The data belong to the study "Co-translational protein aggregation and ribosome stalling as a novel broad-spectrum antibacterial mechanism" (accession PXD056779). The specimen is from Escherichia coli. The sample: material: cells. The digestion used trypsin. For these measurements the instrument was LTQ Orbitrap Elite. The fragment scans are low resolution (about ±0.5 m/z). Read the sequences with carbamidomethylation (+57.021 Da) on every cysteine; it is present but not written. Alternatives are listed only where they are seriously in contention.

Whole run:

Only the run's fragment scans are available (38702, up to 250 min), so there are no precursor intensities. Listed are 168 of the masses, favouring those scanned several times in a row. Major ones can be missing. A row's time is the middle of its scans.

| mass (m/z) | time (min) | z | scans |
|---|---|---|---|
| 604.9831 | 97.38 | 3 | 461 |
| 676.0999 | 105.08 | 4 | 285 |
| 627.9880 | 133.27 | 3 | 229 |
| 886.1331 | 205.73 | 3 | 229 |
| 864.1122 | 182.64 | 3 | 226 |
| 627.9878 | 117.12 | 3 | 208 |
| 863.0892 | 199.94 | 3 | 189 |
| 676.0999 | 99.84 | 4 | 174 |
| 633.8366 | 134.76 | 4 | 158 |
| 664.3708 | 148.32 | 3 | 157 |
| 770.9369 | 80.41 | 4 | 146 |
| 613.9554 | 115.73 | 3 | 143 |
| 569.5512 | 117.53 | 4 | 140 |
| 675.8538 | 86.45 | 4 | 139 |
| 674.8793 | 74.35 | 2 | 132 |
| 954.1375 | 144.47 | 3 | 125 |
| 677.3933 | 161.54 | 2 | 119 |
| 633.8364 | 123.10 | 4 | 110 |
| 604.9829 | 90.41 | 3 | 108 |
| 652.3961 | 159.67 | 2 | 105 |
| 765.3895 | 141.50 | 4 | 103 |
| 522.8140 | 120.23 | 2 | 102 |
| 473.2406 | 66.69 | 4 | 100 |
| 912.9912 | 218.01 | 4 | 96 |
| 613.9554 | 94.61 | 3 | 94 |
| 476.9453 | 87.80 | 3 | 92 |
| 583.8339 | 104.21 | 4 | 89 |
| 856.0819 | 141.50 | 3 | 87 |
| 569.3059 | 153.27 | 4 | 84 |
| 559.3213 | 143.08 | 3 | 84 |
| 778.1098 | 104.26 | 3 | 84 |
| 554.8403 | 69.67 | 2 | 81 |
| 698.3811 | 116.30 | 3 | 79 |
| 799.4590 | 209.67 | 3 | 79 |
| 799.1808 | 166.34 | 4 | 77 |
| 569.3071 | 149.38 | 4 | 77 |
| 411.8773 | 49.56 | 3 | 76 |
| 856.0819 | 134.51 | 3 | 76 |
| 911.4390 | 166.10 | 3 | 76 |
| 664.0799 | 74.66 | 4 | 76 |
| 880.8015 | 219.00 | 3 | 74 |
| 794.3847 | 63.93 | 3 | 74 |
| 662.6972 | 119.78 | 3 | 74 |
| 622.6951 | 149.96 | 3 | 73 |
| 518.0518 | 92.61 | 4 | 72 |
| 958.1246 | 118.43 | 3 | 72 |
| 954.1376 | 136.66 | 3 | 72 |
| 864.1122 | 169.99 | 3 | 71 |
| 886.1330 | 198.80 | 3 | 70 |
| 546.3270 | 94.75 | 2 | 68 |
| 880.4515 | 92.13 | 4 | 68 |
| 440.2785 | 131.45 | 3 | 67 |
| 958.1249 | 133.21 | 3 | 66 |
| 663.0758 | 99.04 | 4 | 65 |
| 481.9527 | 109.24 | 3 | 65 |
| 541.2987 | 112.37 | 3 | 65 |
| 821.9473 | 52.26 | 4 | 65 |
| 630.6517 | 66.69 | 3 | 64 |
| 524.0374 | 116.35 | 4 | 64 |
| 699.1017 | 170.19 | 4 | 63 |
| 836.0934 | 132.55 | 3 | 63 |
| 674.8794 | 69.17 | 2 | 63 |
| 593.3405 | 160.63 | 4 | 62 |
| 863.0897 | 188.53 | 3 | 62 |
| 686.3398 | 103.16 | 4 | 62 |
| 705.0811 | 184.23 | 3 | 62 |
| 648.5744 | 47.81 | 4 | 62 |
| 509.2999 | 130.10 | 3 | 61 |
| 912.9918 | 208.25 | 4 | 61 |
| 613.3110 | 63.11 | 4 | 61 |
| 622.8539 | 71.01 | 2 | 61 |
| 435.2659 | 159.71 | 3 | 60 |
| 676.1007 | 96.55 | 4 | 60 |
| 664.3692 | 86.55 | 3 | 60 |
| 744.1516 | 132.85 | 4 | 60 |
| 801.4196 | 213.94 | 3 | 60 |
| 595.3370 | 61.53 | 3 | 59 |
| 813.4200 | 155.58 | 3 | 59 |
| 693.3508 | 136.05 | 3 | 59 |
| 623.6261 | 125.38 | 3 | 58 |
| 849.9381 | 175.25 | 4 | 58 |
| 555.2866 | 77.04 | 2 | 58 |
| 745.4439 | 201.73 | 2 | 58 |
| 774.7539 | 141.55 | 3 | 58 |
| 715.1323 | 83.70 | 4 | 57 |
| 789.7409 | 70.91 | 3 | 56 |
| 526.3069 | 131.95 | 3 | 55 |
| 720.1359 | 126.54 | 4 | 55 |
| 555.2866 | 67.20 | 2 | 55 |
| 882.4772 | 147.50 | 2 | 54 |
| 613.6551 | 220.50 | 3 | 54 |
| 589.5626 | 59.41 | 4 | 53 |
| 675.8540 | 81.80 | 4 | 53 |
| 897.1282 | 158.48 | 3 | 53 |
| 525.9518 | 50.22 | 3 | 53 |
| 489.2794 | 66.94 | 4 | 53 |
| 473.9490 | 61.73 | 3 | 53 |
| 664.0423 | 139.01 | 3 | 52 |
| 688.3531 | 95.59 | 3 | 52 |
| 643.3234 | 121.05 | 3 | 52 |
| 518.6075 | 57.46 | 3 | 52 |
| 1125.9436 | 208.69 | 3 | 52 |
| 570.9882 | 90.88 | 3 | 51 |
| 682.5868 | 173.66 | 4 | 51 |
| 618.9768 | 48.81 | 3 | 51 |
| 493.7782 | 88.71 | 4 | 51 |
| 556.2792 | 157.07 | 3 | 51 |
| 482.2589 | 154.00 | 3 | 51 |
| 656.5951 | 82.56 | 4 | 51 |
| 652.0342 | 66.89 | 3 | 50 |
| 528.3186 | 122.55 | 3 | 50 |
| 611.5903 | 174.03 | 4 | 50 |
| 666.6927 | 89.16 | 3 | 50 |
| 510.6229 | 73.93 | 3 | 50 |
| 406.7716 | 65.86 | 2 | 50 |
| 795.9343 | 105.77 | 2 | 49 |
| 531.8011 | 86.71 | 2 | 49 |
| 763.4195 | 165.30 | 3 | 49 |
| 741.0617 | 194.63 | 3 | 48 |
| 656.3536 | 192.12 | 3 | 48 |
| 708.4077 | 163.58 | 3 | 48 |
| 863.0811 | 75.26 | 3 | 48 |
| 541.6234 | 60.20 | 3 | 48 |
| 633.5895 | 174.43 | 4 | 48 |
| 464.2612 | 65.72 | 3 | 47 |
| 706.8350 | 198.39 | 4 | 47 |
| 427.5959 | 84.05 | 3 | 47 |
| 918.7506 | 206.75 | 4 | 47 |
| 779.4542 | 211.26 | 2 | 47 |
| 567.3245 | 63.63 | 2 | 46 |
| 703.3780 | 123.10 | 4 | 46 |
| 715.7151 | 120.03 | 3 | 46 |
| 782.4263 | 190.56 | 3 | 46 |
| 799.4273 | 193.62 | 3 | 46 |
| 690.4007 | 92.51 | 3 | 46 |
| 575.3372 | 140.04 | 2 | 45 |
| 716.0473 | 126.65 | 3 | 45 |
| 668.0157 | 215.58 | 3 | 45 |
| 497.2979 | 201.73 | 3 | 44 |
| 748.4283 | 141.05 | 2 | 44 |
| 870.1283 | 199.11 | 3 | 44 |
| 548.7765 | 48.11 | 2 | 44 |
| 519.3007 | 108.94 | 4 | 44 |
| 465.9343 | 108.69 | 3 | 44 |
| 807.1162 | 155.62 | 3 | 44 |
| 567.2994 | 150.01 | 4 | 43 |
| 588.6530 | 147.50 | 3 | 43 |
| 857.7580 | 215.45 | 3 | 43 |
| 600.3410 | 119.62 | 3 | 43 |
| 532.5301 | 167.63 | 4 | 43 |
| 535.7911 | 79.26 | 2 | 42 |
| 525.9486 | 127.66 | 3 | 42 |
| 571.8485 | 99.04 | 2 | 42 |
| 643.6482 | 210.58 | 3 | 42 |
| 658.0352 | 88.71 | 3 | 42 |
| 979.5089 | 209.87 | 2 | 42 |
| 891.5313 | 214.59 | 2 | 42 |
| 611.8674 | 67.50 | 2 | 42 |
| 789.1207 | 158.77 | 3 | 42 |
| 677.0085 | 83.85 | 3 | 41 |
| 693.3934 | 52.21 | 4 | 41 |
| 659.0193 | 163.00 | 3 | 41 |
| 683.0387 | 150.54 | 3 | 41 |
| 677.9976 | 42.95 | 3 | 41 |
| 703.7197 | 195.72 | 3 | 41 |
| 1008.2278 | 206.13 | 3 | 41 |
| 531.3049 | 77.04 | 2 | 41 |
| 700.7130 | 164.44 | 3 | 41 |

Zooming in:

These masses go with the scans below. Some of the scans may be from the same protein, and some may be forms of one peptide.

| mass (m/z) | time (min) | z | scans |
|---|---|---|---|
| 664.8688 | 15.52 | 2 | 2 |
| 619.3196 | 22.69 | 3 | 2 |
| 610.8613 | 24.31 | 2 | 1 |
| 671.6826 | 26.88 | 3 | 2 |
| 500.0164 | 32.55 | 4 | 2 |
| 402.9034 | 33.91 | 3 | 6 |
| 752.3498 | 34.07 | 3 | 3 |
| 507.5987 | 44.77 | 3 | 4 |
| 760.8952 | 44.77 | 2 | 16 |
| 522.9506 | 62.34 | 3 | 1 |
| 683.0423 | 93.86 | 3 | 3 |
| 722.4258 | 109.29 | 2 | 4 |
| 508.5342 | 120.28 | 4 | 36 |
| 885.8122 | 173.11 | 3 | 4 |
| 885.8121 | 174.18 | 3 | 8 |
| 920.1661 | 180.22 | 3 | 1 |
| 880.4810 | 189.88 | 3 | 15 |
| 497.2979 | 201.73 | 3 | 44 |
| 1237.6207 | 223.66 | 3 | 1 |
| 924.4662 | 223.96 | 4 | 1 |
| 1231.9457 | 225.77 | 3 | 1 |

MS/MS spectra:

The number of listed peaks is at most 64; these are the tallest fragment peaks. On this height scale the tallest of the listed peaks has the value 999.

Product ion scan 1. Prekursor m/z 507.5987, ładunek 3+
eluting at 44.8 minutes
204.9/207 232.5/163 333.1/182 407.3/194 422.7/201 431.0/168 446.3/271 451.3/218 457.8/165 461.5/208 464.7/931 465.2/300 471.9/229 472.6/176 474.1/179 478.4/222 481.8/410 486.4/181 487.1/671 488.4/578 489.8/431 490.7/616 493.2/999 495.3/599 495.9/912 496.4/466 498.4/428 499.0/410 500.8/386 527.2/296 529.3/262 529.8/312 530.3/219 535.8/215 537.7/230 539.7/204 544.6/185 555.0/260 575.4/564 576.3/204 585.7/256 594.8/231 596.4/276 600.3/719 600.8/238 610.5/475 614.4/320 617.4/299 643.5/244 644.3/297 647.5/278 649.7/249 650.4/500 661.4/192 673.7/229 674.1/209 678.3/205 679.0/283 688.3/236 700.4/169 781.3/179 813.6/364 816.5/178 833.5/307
Matched peaks: 204.9 b2, 333.1 y3, 431.0 y8++, 446.3 b5, 474.1 b11++, 575.4 y5, 576.3 y5 13C, 594.8 b13++, 614.4 b14-H2O++, 661.4 b8, 674.1 b15++, 688.3 y6, 833.5 b10
Possible identities: {"FGVAAGSAATLNQGTR": "probable, 90%"}
Source protein: ATP-dependent 6-phosphofructokinase isozyme 2 (pfkB, P06999)

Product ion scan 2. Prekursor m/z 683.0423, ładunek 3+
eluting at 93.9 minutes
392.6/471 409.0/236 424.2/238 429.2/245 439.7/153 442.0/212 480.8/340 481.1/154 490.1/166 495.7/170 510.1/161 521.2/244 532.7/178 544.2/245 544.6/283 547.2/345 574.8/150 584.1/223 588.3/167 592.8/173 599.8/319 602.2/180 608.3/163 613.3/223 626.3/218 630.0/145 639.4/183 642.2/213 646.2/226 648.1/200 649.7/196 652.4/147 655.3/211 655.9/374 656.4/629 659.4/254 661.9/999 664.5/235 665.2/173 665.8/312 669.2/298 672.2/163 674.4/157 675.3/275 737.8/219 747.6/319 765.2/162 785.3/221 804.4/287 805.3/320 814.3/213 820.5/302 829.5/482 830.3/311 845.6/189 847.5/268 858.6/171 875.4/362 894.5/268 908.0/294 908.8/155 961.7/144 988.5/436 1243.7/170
Matched peaks: 480.8 b8++, 521.2 b9-H2O++, 544.6 y10++, 547.2 y5, 602.2 b5-NH3 or y11++, 613.3 b11-H2O++, 675.3 y6, 804.4 y7, 829.5 y15++, 875.4 y8, 988.5 y9, 1243.7 b11
Possible identities: {"M[Oxidation]NKTQLIDVIAEKAELSK": "probable, 90%"}
Source protein: DNA-binding protein HU-alpha (hupA, P0ACF2)

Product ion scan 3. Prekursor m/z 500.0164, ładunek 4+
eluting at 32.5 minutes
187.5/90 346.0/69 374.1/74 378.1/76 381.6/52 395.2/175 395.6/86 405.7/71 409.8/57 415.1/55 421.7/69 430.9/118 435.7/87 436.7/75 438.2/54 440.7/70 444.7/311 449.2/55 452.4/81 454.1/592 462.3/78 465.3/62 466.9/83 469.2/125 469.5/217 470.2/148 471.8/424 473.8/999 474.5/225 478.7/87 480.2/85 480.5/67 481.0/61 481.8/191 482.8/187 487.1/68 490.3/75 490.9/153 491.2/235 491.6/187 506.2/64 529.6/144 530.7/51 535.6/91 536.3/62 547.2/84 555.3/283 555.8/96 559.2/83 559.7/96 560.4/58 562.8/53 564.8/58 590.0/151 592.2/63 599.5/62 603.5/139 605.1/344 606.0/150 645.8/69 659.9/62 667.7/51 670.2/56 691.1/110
Matched peaks: 374.1 y3, 395.2 b8++, 444.7 b9++, 470.2 b14+++ or y8++, 555.3 y10++, 603.5 b12++, 605.1 y11++ or y17+++
Possible identities: {"LAHAMGAHVVAFTTSEAKR": "secure, 99%"}
Source protein: Aldehyde reductase YahK (yahK, P75691)

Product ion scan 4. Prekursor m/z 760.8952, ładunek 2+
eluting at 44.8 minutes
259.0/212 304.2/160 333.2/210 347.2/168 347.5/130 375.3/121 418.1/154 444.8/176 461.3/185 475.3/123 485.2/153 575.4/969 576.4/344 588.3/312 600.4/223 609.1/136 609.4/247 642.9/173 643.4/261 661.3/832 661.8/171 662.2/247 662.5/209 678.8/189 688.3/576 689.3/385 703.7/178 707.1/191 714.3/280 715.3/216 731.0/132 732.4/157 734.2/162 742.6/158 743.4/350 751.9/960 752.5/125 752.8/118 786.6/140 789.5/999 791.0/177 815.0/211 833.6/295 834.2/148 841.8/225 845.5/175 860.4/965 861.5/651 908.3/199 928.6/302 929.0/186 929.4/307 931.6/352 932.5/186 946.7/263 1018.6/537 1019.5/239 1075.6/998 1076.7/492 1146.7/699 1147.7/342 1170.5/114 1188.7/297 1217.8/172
Same neutral mass as scan 1, in a different charge state and at about the same time. Recurring here: scan 1's b8, b10, y3, y5 and y6.
Matched peaks: 304.2 b3, 333.2 y3, 347.2 a4, 375.3 b4, 461.3 y4, 475.3 a6, 575.4 y5, 576.4 y5 13C, 609.4 y13++, 643.4 b8-H2O, 661.3 b8, 688.3 y6, 714.3 b9-H2O, 732.4 b9, 751.9 parent-H2O++, 789.5 y7, 833.6 b10, 860.4 y8, 861.5 y8 13C, 931.6 y9, 932.5 y9 13C, 946.7 b11, 1018.6 y10, 1019.5 y10 13C, 1075.6 y11, 1076.7 y11 13C, 1146.7 y12, 1147.7 y12 13C, 1188.7 b13, 1217.8 y13
Possible identities: {"FGVAAGSAATLNQGTR": "secure, 99%"}
Source protein: ATP-dependent 6-phosphofructokinase isozyme 2 (pfkB, P06999)

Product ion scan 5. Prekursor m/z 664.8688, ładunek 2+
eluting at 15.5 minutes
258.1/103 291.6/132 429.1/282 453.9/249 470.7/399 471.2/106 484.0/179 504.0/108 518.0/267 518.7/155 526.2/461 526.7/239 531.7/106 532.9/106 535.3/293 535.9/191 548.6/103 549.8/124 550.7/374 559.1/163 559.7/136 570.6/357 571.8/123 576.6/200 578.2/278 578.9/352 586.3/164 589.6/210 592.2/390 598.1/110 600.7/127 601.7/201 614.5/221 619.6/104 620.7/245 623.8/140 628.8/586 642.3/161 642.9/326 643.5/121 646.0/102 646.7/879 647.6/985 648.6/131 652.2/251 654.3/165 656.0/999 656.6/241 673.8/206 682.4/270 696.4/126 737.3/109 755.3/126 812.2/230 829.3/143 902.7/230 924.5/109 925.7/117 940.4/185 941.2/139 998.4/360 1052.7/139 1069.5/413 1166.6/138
Matched peaks: 429.1 b4, 470.7 b9++, 526.2 b5, 592.2 b11++, 614.5 y11++, 654.3 b6, 656.0 parent-H2O++, 737.3 b7-H2O, 755.3 b7, 940.4 b9, 1069.5 b10
Possible identities: {"TGRNPQTGKEIK": "secure, 99%"}
Source protein: DNA-binding protein HU-alpha (hupA, P0ACF2)

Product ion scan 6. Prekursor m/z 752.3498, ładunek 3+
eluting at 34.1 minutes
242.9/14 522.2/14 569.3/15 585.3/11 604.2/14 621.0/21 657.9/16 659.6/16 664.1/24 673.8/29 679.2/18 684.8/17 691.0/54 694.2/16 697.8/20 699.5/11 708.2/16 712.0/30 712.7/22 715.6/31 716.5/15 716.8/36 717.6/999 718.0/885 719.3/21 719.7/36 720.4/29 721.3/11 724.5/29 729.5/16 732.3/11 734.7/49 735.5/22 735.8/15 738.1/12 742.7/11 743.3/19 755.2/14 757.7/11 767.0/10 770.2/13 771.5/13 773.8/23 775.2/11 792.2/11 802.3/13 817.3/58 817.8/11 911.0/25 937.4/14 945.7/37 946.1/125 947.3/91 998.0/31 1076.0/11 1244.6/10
Matched peaks: none made
Possible identities: unidentified

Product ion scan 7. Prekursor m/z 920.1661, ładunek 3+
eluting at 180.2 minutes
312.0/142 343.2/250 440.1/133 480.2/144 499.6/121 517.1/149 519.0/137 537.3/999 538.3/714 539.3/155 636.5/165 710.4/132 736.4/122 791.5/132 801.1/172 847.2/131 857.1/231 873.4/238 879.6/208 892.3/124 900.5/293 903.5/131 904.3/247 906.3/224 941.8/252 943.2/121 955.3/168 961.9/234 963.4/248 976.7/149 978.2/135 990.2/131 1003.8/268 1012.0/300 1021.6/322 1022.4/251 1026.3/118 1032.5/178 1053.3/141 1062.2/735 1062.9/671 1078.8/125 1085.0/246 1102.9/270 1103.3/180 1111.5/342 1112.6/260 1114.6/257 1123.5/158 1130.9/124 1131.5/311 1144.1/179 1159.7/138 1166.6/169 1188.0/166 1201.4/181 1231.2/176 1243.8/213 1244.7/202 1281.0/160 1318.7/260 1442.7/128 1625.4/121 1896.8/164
Matched peaks: 343.2 y3, 440.1 y4, 537.3 y5, 636.5 y6, 791.5 y14++, 892.3 b18++, 961.9 y18++, 976.7 y9, 990.2 y19++, 1021.6 b11, 1062.2 b21++, 1078.8 b12, 1102.9 y21++ or b22-H2O++, 1111.5 b22++, 1131.5 y22++, 1188.0 y23++, 1231.2 y24++, 1281.0 y25++
Possible identities: {"VVVSLGPQGALGVDSENCIQVVPPPVK": "secure, 99%"}
Source protein: ATP-dependent 6-phosphofructokinase isozyme 2 (pfkB, P06999)

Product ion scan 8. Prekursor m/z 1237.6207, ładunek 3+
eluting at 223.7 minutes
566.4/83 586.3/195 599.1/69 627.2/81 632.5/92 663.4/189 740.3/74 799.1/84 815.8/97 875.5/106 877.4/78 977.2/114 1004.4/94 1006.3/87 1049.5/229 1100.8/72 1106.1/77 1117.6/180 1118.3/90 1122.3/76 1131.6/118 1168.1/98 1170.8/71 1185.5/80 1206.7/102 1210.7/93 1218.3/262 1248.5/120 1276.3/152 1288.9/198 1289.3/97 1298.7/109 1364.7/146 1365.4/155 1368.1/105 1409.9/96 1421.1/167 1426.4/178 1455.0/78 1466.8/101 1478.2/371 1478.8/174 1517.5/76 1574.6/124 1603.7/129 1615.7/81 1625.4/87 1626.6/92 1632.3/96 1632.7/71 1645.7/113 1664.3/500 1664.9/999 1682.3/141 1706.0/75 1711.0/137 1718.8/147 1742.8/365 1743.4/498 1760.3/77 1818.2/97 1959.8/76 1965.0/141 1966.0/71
Matched peaks: 663.4 y5, 740.3 b7-NH3, 875.5 y7, 1004.4 y8, 1117.6 y9, 1409.9 b24-H2O++, 1421.1 y23++, 1455.0 b13-NH3, 1478.2 y24++, 1615.7 y26++, 1664.3 y27++, 1718.8 y14, 1742.8 y29++, 1965.0 y16, 1966.0 y16 13C
Possible identities: {"QVGVPYIIVFLNKCDM[Oxidation]VDDEELLELVEMEVR": "probable, 90%"}
Source protein: Elongation factor Tu 1 (tufA, P0CE47)

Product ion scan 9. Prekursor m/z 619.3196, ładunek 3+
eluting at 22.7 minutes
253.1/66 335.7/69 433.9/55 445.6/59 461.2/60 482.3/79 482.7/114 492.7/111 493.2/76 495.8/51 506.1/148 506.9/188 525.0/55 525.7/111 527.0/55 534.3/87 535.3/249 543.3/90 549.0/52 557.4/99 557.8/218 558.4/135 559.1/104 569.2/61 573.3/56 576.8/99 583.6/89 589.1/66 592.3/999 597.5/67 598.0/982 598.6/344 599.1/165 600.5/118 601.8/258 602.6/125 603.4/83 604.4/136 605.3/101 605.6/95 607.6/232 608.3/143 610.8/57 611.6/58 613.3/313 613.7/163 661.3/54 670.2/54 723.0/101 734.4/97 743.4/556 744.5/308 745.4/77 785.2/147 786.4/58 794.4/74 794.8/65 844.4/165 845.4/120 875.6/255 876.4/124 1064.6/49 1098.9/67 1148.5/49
Matched peaks: 253.1 b2-NH3, 506.9 b9++, 527.0 y9++, 557.8 b10++, 613.3 parent-H2O+++, 734.4 b13++ or y13-H2O++, 743.4 y6, 744.5 y6 13C, 844.4 y7, 875.6 b8, 876.4 b8 13C
Possible identities: {"IRTQM[Oxidation]SAAHTPEQITR": "secure, 99%"}
Source protein: 2-amino-3-ketobutyrate coenzyme A ligase (kbl, P0AB78)

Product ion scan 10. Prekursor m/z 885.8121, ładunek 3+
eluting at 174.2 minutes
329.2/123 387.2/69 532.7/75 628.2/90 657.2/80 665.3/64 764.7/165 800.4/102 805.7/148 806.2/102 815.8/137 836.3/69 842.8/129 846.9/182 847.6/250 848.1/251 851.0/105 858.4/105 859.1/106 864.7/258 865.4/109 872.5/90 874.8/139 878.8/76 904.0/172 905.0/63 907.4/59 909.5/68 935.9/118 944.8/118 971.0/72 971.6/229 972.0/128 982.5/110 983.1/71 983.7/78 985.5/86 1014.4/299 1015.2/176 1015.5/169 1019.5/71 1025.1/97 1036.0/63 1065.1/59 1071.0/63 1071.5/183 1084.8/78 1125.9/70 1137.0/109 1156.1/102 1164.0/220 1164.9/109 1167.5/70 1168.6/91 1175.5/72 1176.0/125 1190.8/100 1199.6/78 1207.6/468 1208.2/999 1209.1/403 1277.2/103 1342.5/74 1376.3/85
Matched peaks: 329.2 b3, 387.2 y3, 628.2 b6, 665.3 y5, 805.7 y21+++, 935.9 y15++, 971.0 y16++, 1014.4 y17++, 1071.5 y18++, 1164.0 y20++, 1168.6 y9, 1207.6 y21++
Possible identities: {"IQSGELSAIPHQLIM[Oxidation]DKIYDVLR": "probable, 90%"}
Source protein: D-tagatose-1,6-bisphosphate aldolase subunit GatZ (gatZ, P0C8J8)

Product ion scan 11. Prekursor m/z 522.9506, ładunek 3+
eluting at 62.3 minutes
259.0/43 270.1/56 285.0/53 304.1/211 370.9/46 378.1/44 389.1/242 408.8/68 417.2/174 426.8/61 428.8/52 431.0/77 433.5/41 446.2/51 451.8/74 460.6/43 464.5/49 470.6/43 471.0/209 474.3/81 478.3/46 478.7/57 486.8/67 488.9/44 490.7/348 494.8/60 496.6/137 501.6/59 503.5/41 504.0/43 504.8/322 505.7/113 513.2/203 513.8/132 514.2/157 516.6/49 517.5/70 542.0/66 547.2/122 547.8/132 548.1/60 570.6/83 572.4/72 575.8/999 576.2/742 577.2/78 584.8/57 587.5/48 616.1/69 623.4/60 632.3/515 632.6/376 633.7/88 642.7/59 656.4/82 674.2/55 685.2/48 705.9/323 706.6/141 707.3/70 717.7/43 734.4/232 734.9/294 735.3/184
Matched peaks: 304.1 b3, 417.2 b4, 471.0 y13+++, 474.3 b5, 478.3 y4, 490.7 y9++, 547.8 y10++, 575.8 y11++, 632.3 y12++, 705.9 y13++, 734.9 y14++
Possible identities: {"VGFIGLGIM[Oxidation]GKPM[Oxidation]SK": "secure, 99%"}
Source protein: 2-hydroxy-3-oxopropionate reductase (garR, P0ABQ2)

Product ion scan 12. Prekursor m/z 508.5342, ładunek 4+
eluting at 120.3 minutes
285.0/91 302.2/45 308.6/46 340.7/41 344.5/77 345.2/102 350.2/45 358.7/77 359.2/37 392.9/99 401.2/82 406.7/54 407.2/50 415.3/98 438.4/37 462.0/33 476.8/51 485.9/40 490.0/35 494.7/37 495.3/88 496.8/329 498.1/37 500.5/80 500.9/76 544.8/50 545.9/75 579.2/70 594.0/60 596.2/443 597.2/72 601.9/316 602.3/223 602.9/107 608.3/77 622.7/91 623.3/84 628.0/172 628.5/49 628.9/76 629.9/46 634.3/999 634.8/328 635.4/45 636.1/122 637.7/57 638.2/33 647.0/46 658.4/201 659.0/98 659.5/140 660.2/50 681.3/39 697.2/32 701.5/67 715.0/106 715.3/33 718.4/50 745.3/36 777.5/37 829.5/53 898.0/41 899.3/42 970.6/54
Matched peaks: 415.3 b7++, 494.7 y9++, 596.2 y16+++, 601.9 y11++, 634.3 y17+++, 658.4 y12++ or y6-NH3, 715.0 y13++
Possible identities: {"MNKTQLIDVIAEKAELSK": "secure, 99%"}
Source protein: DNA-binding protein HU-alpha (hupA, P0ACF2)

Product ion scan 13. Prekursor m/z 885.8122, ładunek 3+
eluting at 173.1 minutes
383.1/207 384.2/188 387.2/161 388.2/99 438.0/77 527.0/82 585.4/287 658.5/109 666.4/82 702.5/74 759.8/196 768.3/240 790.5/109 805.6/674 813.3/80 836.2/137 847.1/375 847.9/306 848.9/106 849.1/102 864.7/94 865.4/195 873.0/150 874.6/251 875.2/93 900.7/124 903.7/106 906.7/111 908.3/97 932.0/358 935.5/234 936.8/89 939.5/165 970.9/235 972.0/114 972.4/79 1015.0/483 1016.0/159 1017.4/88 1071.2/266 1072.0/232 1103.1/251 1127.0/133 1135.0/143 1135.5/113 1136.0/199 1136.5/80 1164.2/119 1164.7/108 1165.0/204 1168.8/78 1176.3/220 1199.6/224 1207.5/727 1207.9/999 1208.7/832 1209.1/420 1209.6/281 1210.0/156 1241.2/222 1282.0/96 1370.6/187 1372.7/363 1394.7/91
The same precursor as scan 10. Recurring here: that scan's y3, y9, y15++, y16++, y18++, y20++, y21++ and y21+++.
Matched peaks: 387.2 y3, 768.3 b8-H2O, 805.6 y21+++, 906.7 y7, 935.5 y15++, 939.5 b17++, 970.9 y16++, 1015.0 y17++, 1071.2 y18++, 1135.0 b20++, 1136.0 y19++, 1164.2 y20++, 1168.8 y9, 1207.9 y21++, 1241.2 b22++, 1394.7 y11
Possible identities: {"IQSGELSAIPHQLIM[Oxidation]DKIYDVLR": "secure, 99%"}
Source protein: D-tagatose-1,6-bisphosphate aldolase subunit GatZ (gatZ, P0C8J8)

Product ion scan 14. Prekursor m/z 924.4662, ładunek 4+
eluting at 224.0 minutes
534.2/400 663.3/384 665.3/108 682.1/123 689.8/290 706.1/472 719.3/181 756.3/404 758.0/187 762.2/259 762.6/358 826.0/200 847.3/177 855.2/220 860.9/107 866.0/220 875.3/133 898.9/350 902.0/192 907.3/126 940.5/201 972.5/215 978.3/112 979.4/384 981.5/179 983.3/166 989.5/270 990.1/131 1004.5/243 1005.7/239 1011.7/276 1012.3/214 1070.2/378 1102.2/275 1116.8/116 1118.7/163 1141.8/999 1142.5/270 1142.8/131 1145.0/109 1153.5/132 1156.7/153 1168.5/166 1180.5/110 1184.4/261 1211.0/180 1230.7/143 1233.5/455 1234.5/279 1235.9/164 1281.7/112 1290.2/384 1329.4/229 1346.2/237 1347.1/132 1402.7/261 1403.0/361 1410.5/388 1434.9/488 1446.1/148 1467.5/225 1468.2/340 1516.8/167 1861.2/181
Against scan 8, this peptide measures about 16.00 Da lighter. Shared peaks include scan 8's y5, y7 and y8.
Matched peaks: 534.2 y4, 663.3 y5, 762.6 y6, 875.3 y7, 989.5 b17++, 1004.5 y8, 1156.7 y29+++, 1168.5 b20++, 1230.7 y10, 1233.5 y20++ or b21++, 1290.2 y21++, 1346.2 b23++, 1410.5 b24++, 1467.5 b25++, 1516.8 b26++
Possible identities: {"QVGVPYIIVFLNKCDMVDDEELLELVEMEVR": "probable, 90%"}
Source protein: Elongation factor Tu 1 (tufA, P0CE47)

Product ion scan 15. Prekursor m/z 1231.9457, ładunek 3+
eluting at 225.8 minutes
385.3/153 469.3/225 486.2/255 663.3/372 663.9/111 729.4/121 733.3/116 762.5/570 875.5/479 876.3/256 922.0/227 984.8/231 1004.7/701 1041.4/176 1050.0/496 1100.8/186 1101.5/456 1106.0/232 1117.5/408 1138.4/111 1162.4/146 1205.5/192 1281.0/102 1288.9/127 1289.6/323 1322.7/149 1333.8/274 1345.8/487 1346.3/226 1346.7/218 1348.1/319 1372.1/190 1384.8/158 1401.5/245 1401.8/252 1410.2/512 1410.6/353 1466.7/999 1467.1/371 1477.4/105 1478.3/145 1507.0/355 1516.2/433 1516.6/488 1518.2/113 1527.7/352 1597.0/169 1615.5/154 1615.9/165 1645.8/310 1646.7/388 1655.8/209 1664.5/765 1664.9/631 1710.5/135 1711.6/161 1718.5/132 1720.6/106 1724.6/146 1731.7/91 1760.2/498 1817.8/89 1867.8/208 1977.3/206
Compared with scan 8, the neutral mass is about 17.02 Da lighter. Shared peaks include scan 8's y5, y7, y8, y9, y26++ and y27++.
Matched peaks: 385.3 y3-H2O, 663.3 y5, 663.9 b12++, 762.5 y6, 875.5 y7, 876.3 y7 13C, 1004.7 y8, 1117.5 y9, 1289.6 b22++, 1345.8 b23++, 1372.1 y22++, 1401.5 b24-H2O++, 1410.2 b24++, 1466.7 b25++, 1516.6 b26++, 1597.0 b14-H2O, 1615.9 y26++, 1646.7 b28++, 1664.5 y27++, 1760.2 b30++, 1817.8 y15
Possible identities: {"[Gln->pyro-Glu]-QVGVPYIIVFLNKCDM[Oxidation]VDDEELLELVEMEVR": "probable, 90%"}
Source protein: Elongation factor Tu 1 (tufA, P0CE47)

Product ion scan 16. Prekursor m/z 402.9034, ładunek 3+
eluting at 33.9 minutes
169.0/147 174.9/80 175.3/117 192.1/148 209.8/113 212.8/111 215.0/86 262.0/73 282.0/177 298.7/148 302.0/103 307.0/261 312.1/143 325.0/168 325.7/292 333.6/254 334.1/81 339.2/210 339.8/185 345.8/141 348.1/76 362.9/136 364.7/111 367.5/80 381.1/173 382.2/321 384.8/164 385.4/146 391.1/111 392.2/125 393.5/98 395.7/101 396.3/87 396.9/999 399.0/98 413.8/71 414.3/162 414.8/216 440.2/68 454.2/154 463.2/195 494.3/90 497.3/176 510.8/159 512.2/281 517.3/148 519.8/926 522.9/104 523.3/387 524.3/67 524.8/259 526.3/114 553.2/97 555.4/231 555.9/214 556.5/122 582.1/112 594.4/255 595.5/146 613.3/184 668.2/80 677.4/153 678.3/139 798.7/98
Matched peaks: 174.9 y1, 348.1 y6++, 381.1 b3-H2O, 382.2 b3-NH3, 396.9 parent-H2O+++, 512.2 b4, 594.4 y5, 613.3 b5
Possible identities: {"RLELTGSKFR": "probable, 90%"}
Source protein: Type IV secretion protein Rhs (Z0705, Q8X4B0)

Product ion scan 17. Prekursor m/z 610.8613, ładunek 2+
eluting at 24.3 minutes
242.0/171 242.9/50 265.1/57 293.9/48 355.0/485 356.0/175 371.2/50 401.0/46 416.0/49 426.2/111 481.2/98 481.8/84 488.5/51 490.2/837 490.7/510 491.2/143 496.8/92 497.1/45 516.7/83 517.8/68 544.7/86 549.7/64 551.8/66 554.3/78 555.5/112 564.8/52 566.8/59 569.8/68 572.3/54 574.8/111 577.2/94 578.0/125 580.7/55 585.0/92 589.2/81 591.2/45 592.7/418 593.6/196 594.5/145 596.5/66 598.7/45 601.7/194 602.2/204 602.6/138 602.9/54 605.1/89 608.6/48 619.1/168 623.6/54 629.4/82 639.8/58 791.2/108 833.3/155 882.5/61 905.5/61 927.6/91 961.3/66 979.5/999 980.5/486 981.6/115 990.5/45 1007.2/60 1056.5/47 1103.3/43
Matched peaks: 242.0 b2, 490.2 y8++, 596.5 b5-H2O, 601.7 parent-H2O++, 882.5 y7, 927.6 b8, 979.5 y8, 980.5 y8 13C, 1056.5 b9-H2O
Possible identities: {"IKPFKNQAFK": "probable, 90%"}
Source protein: Alkyl hydroperoxide reductase C (ahpC, P0AE10)

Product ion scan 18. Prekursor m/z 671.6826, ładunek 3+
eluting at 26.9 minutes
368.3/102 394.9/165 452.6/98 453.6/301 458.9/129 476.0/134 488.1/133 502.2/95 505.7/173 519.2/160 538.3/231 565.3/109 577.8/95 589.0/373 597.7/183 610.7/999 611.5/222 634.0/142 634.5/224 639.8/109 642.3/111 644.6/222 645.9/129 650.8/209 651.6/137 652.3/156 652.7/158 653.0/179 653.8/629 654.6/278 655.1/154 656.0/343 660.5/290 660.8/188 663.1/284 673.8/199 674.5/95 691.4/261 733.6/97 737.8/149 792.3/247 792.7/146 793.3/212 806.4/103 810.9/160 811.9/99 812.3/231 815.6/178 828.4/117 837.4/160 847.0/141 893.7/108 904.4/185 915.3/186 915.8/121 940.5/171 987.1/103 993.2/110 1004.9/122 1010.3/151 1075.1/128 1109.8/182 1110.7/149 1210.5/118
Matched peaks: 502.2 b10++, 610.7 y17+++, 691.4 y6, 737.8 y14++, 792.3 y7, 810.9 y15++, 904.4 b9, 915.3 y17++, 1109.8 y10, 1110.7 y10 13C
Possible identities: {"LAHAM[Oxidation]GAHVVAFTTSEAKR": "secure, 99%"}
Source protein: Aldehyde reductase YahK (yahK, P75691)

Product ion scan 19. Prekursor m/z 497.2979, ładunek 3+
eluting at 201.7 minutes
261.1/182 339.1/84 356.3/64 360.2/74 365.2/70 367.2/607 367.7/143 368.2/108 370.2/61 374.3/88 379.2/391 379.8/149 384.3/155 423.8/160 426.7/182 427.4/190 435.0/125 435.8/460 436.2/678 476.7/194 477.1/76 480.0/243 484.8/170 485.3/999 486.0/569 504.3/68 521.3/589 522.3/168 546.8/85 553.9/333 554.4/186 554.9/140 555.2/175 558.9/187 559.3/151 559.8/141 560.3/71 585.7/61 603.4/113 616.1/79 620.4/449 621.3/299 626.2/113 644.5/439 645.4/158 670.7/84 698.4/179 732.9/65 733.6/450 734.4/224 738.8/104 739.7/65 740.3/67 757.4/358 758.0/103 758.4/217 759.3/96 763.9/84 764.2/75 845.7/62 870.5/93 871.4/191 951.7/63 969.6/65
Matched peaks: 261.1 y2, 367.2 y6++, 370.2 b7-H2O++, 374.3 y3, 379.2 b7++, 384.3 b4, 423.8 y7++, 436.2 b8++, 485.3 b9++, 504.3 y4-NH3, 521.3 y4, 522.3 y4 13C, 553.9 y9++, 558.9 b10++, 603.4 y10++ or y5-NH3, 620.4 y5, 644.5 b6, 645.4 b6 13C, 733.6 y6, 734.4 y6 13C, 740.3 b7-NH3, 757.4 b7, 870.5 b8, 951.7 b9-H2O, 969.6 b9
Possible identities: {"QVGVPYIIVFLNK": "secure, 99%"}
Source protein: Elongation factor Tu 1 (tufA, P0CE47)

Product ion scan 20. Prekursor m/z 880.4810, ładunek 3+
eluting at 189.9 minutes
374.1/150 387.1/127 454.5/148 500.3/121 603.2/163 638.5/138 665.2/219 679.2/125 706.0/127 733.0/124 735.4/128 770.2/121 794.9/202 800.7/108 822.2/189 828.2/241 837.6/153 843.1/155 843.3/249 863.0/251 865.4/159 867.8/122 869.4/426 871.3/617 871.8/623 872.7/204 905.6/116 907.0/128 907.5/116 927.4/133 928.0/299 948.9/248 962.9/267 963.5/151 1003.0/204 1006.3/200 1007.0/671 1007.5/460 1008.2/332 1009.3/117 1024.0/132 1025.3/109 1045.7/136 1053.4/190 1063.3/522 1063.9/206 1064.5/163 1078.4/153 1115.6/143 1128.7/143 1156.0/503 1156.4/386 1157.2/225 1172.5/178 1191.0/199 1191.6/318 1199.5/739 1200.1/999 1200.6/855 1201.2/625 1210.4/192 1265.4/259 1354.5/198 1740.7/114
Relative to scan 10, this peptide measures about 15.99 Da lighter. Recurring here: that scan's y3 and y5. Shifted by that mass, divided by the ion's charge: scan 10's y15++ to 928.0, y16++ to 962.9, y18++ to 1063.3, y20++ to 1156.0, y21++ to 1200.1.
Matched peaks: 387.1 y3, 665.2 y5, 843.1 y22+++, 867.8 b16++, 871.3 y14++, 928.0 y15++, 962.9 y16++, 1007.0 y17++, 1063.3 y18++, 1115.6 b11-H2O, 1156.0 y20++, 1200.1 y21++
Possible identities: {"IQSGELSAIPHQLIMDKIYDVLR": "secure, 99%"}
Source protein: D-tagatose-1,6-bisphosphate aldolase subunit GatZ (gatZ, P0C8J8)

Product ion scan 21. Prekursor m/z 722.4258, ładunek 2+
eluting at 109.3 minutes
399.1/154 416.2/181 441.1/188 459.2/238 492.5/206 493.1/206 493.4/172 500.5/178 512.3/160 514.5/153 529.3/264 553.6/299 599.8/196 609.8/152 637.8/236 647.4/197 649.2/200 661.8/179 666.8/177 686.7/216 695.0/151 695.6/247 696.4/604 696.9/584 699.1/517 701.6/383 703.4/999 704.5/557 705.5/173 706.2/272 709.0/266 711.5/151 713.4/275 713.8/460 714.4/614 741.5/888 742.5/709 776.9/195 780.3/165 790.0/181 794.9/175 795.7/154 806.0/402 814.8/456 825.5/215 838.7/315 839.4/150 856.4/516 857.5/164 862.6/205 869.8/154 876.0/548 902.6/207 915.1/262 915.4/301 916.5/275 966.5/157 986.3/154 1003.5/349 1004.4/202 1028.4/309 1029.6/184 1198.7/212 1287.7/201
Matched peaks: 399.1 y4-NH3, 416.2 y4, 441.1 b4, 512.3 y5-NH3, 529.3 y5, 703.4 b6, 704.5 b6 13C, 713.4 parent-H2O++, 741.5 y7, 856.4 y8, 857.5 y8 13C, 915.4 b8, 1003.5 y9, 1004.4 y9 13C, 1028.4 b9, 1198.7 b11
Possible identities: {"IGNRFDLVLVAAR": "secure, 99%"}
Source protein: DNA-directed RNA polymerase subunit omega (rpoZ, P0A802)

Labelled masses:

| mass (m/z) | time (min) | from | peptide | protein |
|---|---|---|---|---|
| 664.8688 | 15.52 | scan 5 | TGRNPQTGKEIK | hupA |
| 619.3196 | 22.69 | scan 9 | IRTQM[Oxidation]SAAHTPEQITR | kbl |
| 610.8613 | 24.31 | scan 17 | IKPFKNQAFK | ahpC |
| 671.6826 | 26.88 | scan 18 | LAHAM[Oxidation]GAHVVAFTTSEAKR | yahK |
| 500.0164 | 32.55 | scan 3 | LAHAMGAHVVAFTTSEAKR | yahK |
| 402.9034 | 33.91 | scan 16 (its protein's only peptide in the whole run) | RLELTGSKFR | Type IV secretion protein Rhs (Q8X4B0) (rests on one peptide) |
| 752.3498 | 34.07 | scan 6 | unlabelled | - |
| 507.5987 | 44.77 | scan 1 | FGVAAGSAATLNQGTR | pfkB |
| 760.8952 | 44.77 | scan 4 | FGVAAGSAATLNQGTR | pfkB |
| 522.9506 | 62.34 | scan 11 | VGFIGLGIM[Oxidation]GKPM[Oxidation]SK | garR |
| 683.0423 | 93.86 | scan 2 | M[Oxidation]NKTQLIDVIAEKAELSK | hupA |
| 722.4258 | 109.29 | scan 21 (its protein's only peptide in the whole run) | IGNRFDLVLVAAR | rpoZ (rests on one peptide) |
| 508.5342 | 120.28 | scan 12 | MNKTQLIDVIAEKAELSK | hupA |
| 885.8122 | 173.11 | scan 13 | IQSGELSAIPHQLIM[Oxidation]DKIYDVLR | gatZ |
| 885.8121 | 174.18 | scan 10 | IQSGELSAIPHQLIM[Oxidation]DKIYDVLR | gatZ |
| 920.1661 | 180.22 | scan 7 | VVVSLGPQGALGVDSENCIQVVPPPVK | pfkB |
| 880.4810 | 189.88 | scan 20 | IQSGELSAIPHQLIMDKIYDVLR | gatZ |
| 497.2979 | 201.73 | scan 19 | QVGVPYIIVFLNK | tufA |
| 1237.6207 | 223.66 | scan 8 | QVGVPYIIVFLNKCDM[Oxidation]VDDEELLELVEMEVR | tufA |
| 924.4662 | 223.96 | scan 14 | QVGVPYIIVFLNKCDMVDDEELLELVEMEVR | tufA |
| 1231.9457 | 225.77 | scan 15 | [Gln->pyro-Glu]-QVGVPYIIVFLNKCDM[Oxidation]VDDEELLELVEMEVR | tufA |

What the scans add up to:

- Scans 1, 4 and 7: 2 peptides of ATP-dependent 6-phosphofructokinase isozyme 2 (pfkB, P06999). These scans cover residues 221-247 and 278-293 of its 309 residues.
- Scans 2, 5 and 12: 2 peptides of DNA-binding protein HU-alpha (hupA, P0ACF2). These scans cover residues 1-18 and 59-70 of its 90 residues.
- Scans 8, 14, 15 and 19: 2 peptides of Elongation factor Tu 1 (tufA, P0CE47). These scans cover residues 125-155 of its 394 residues.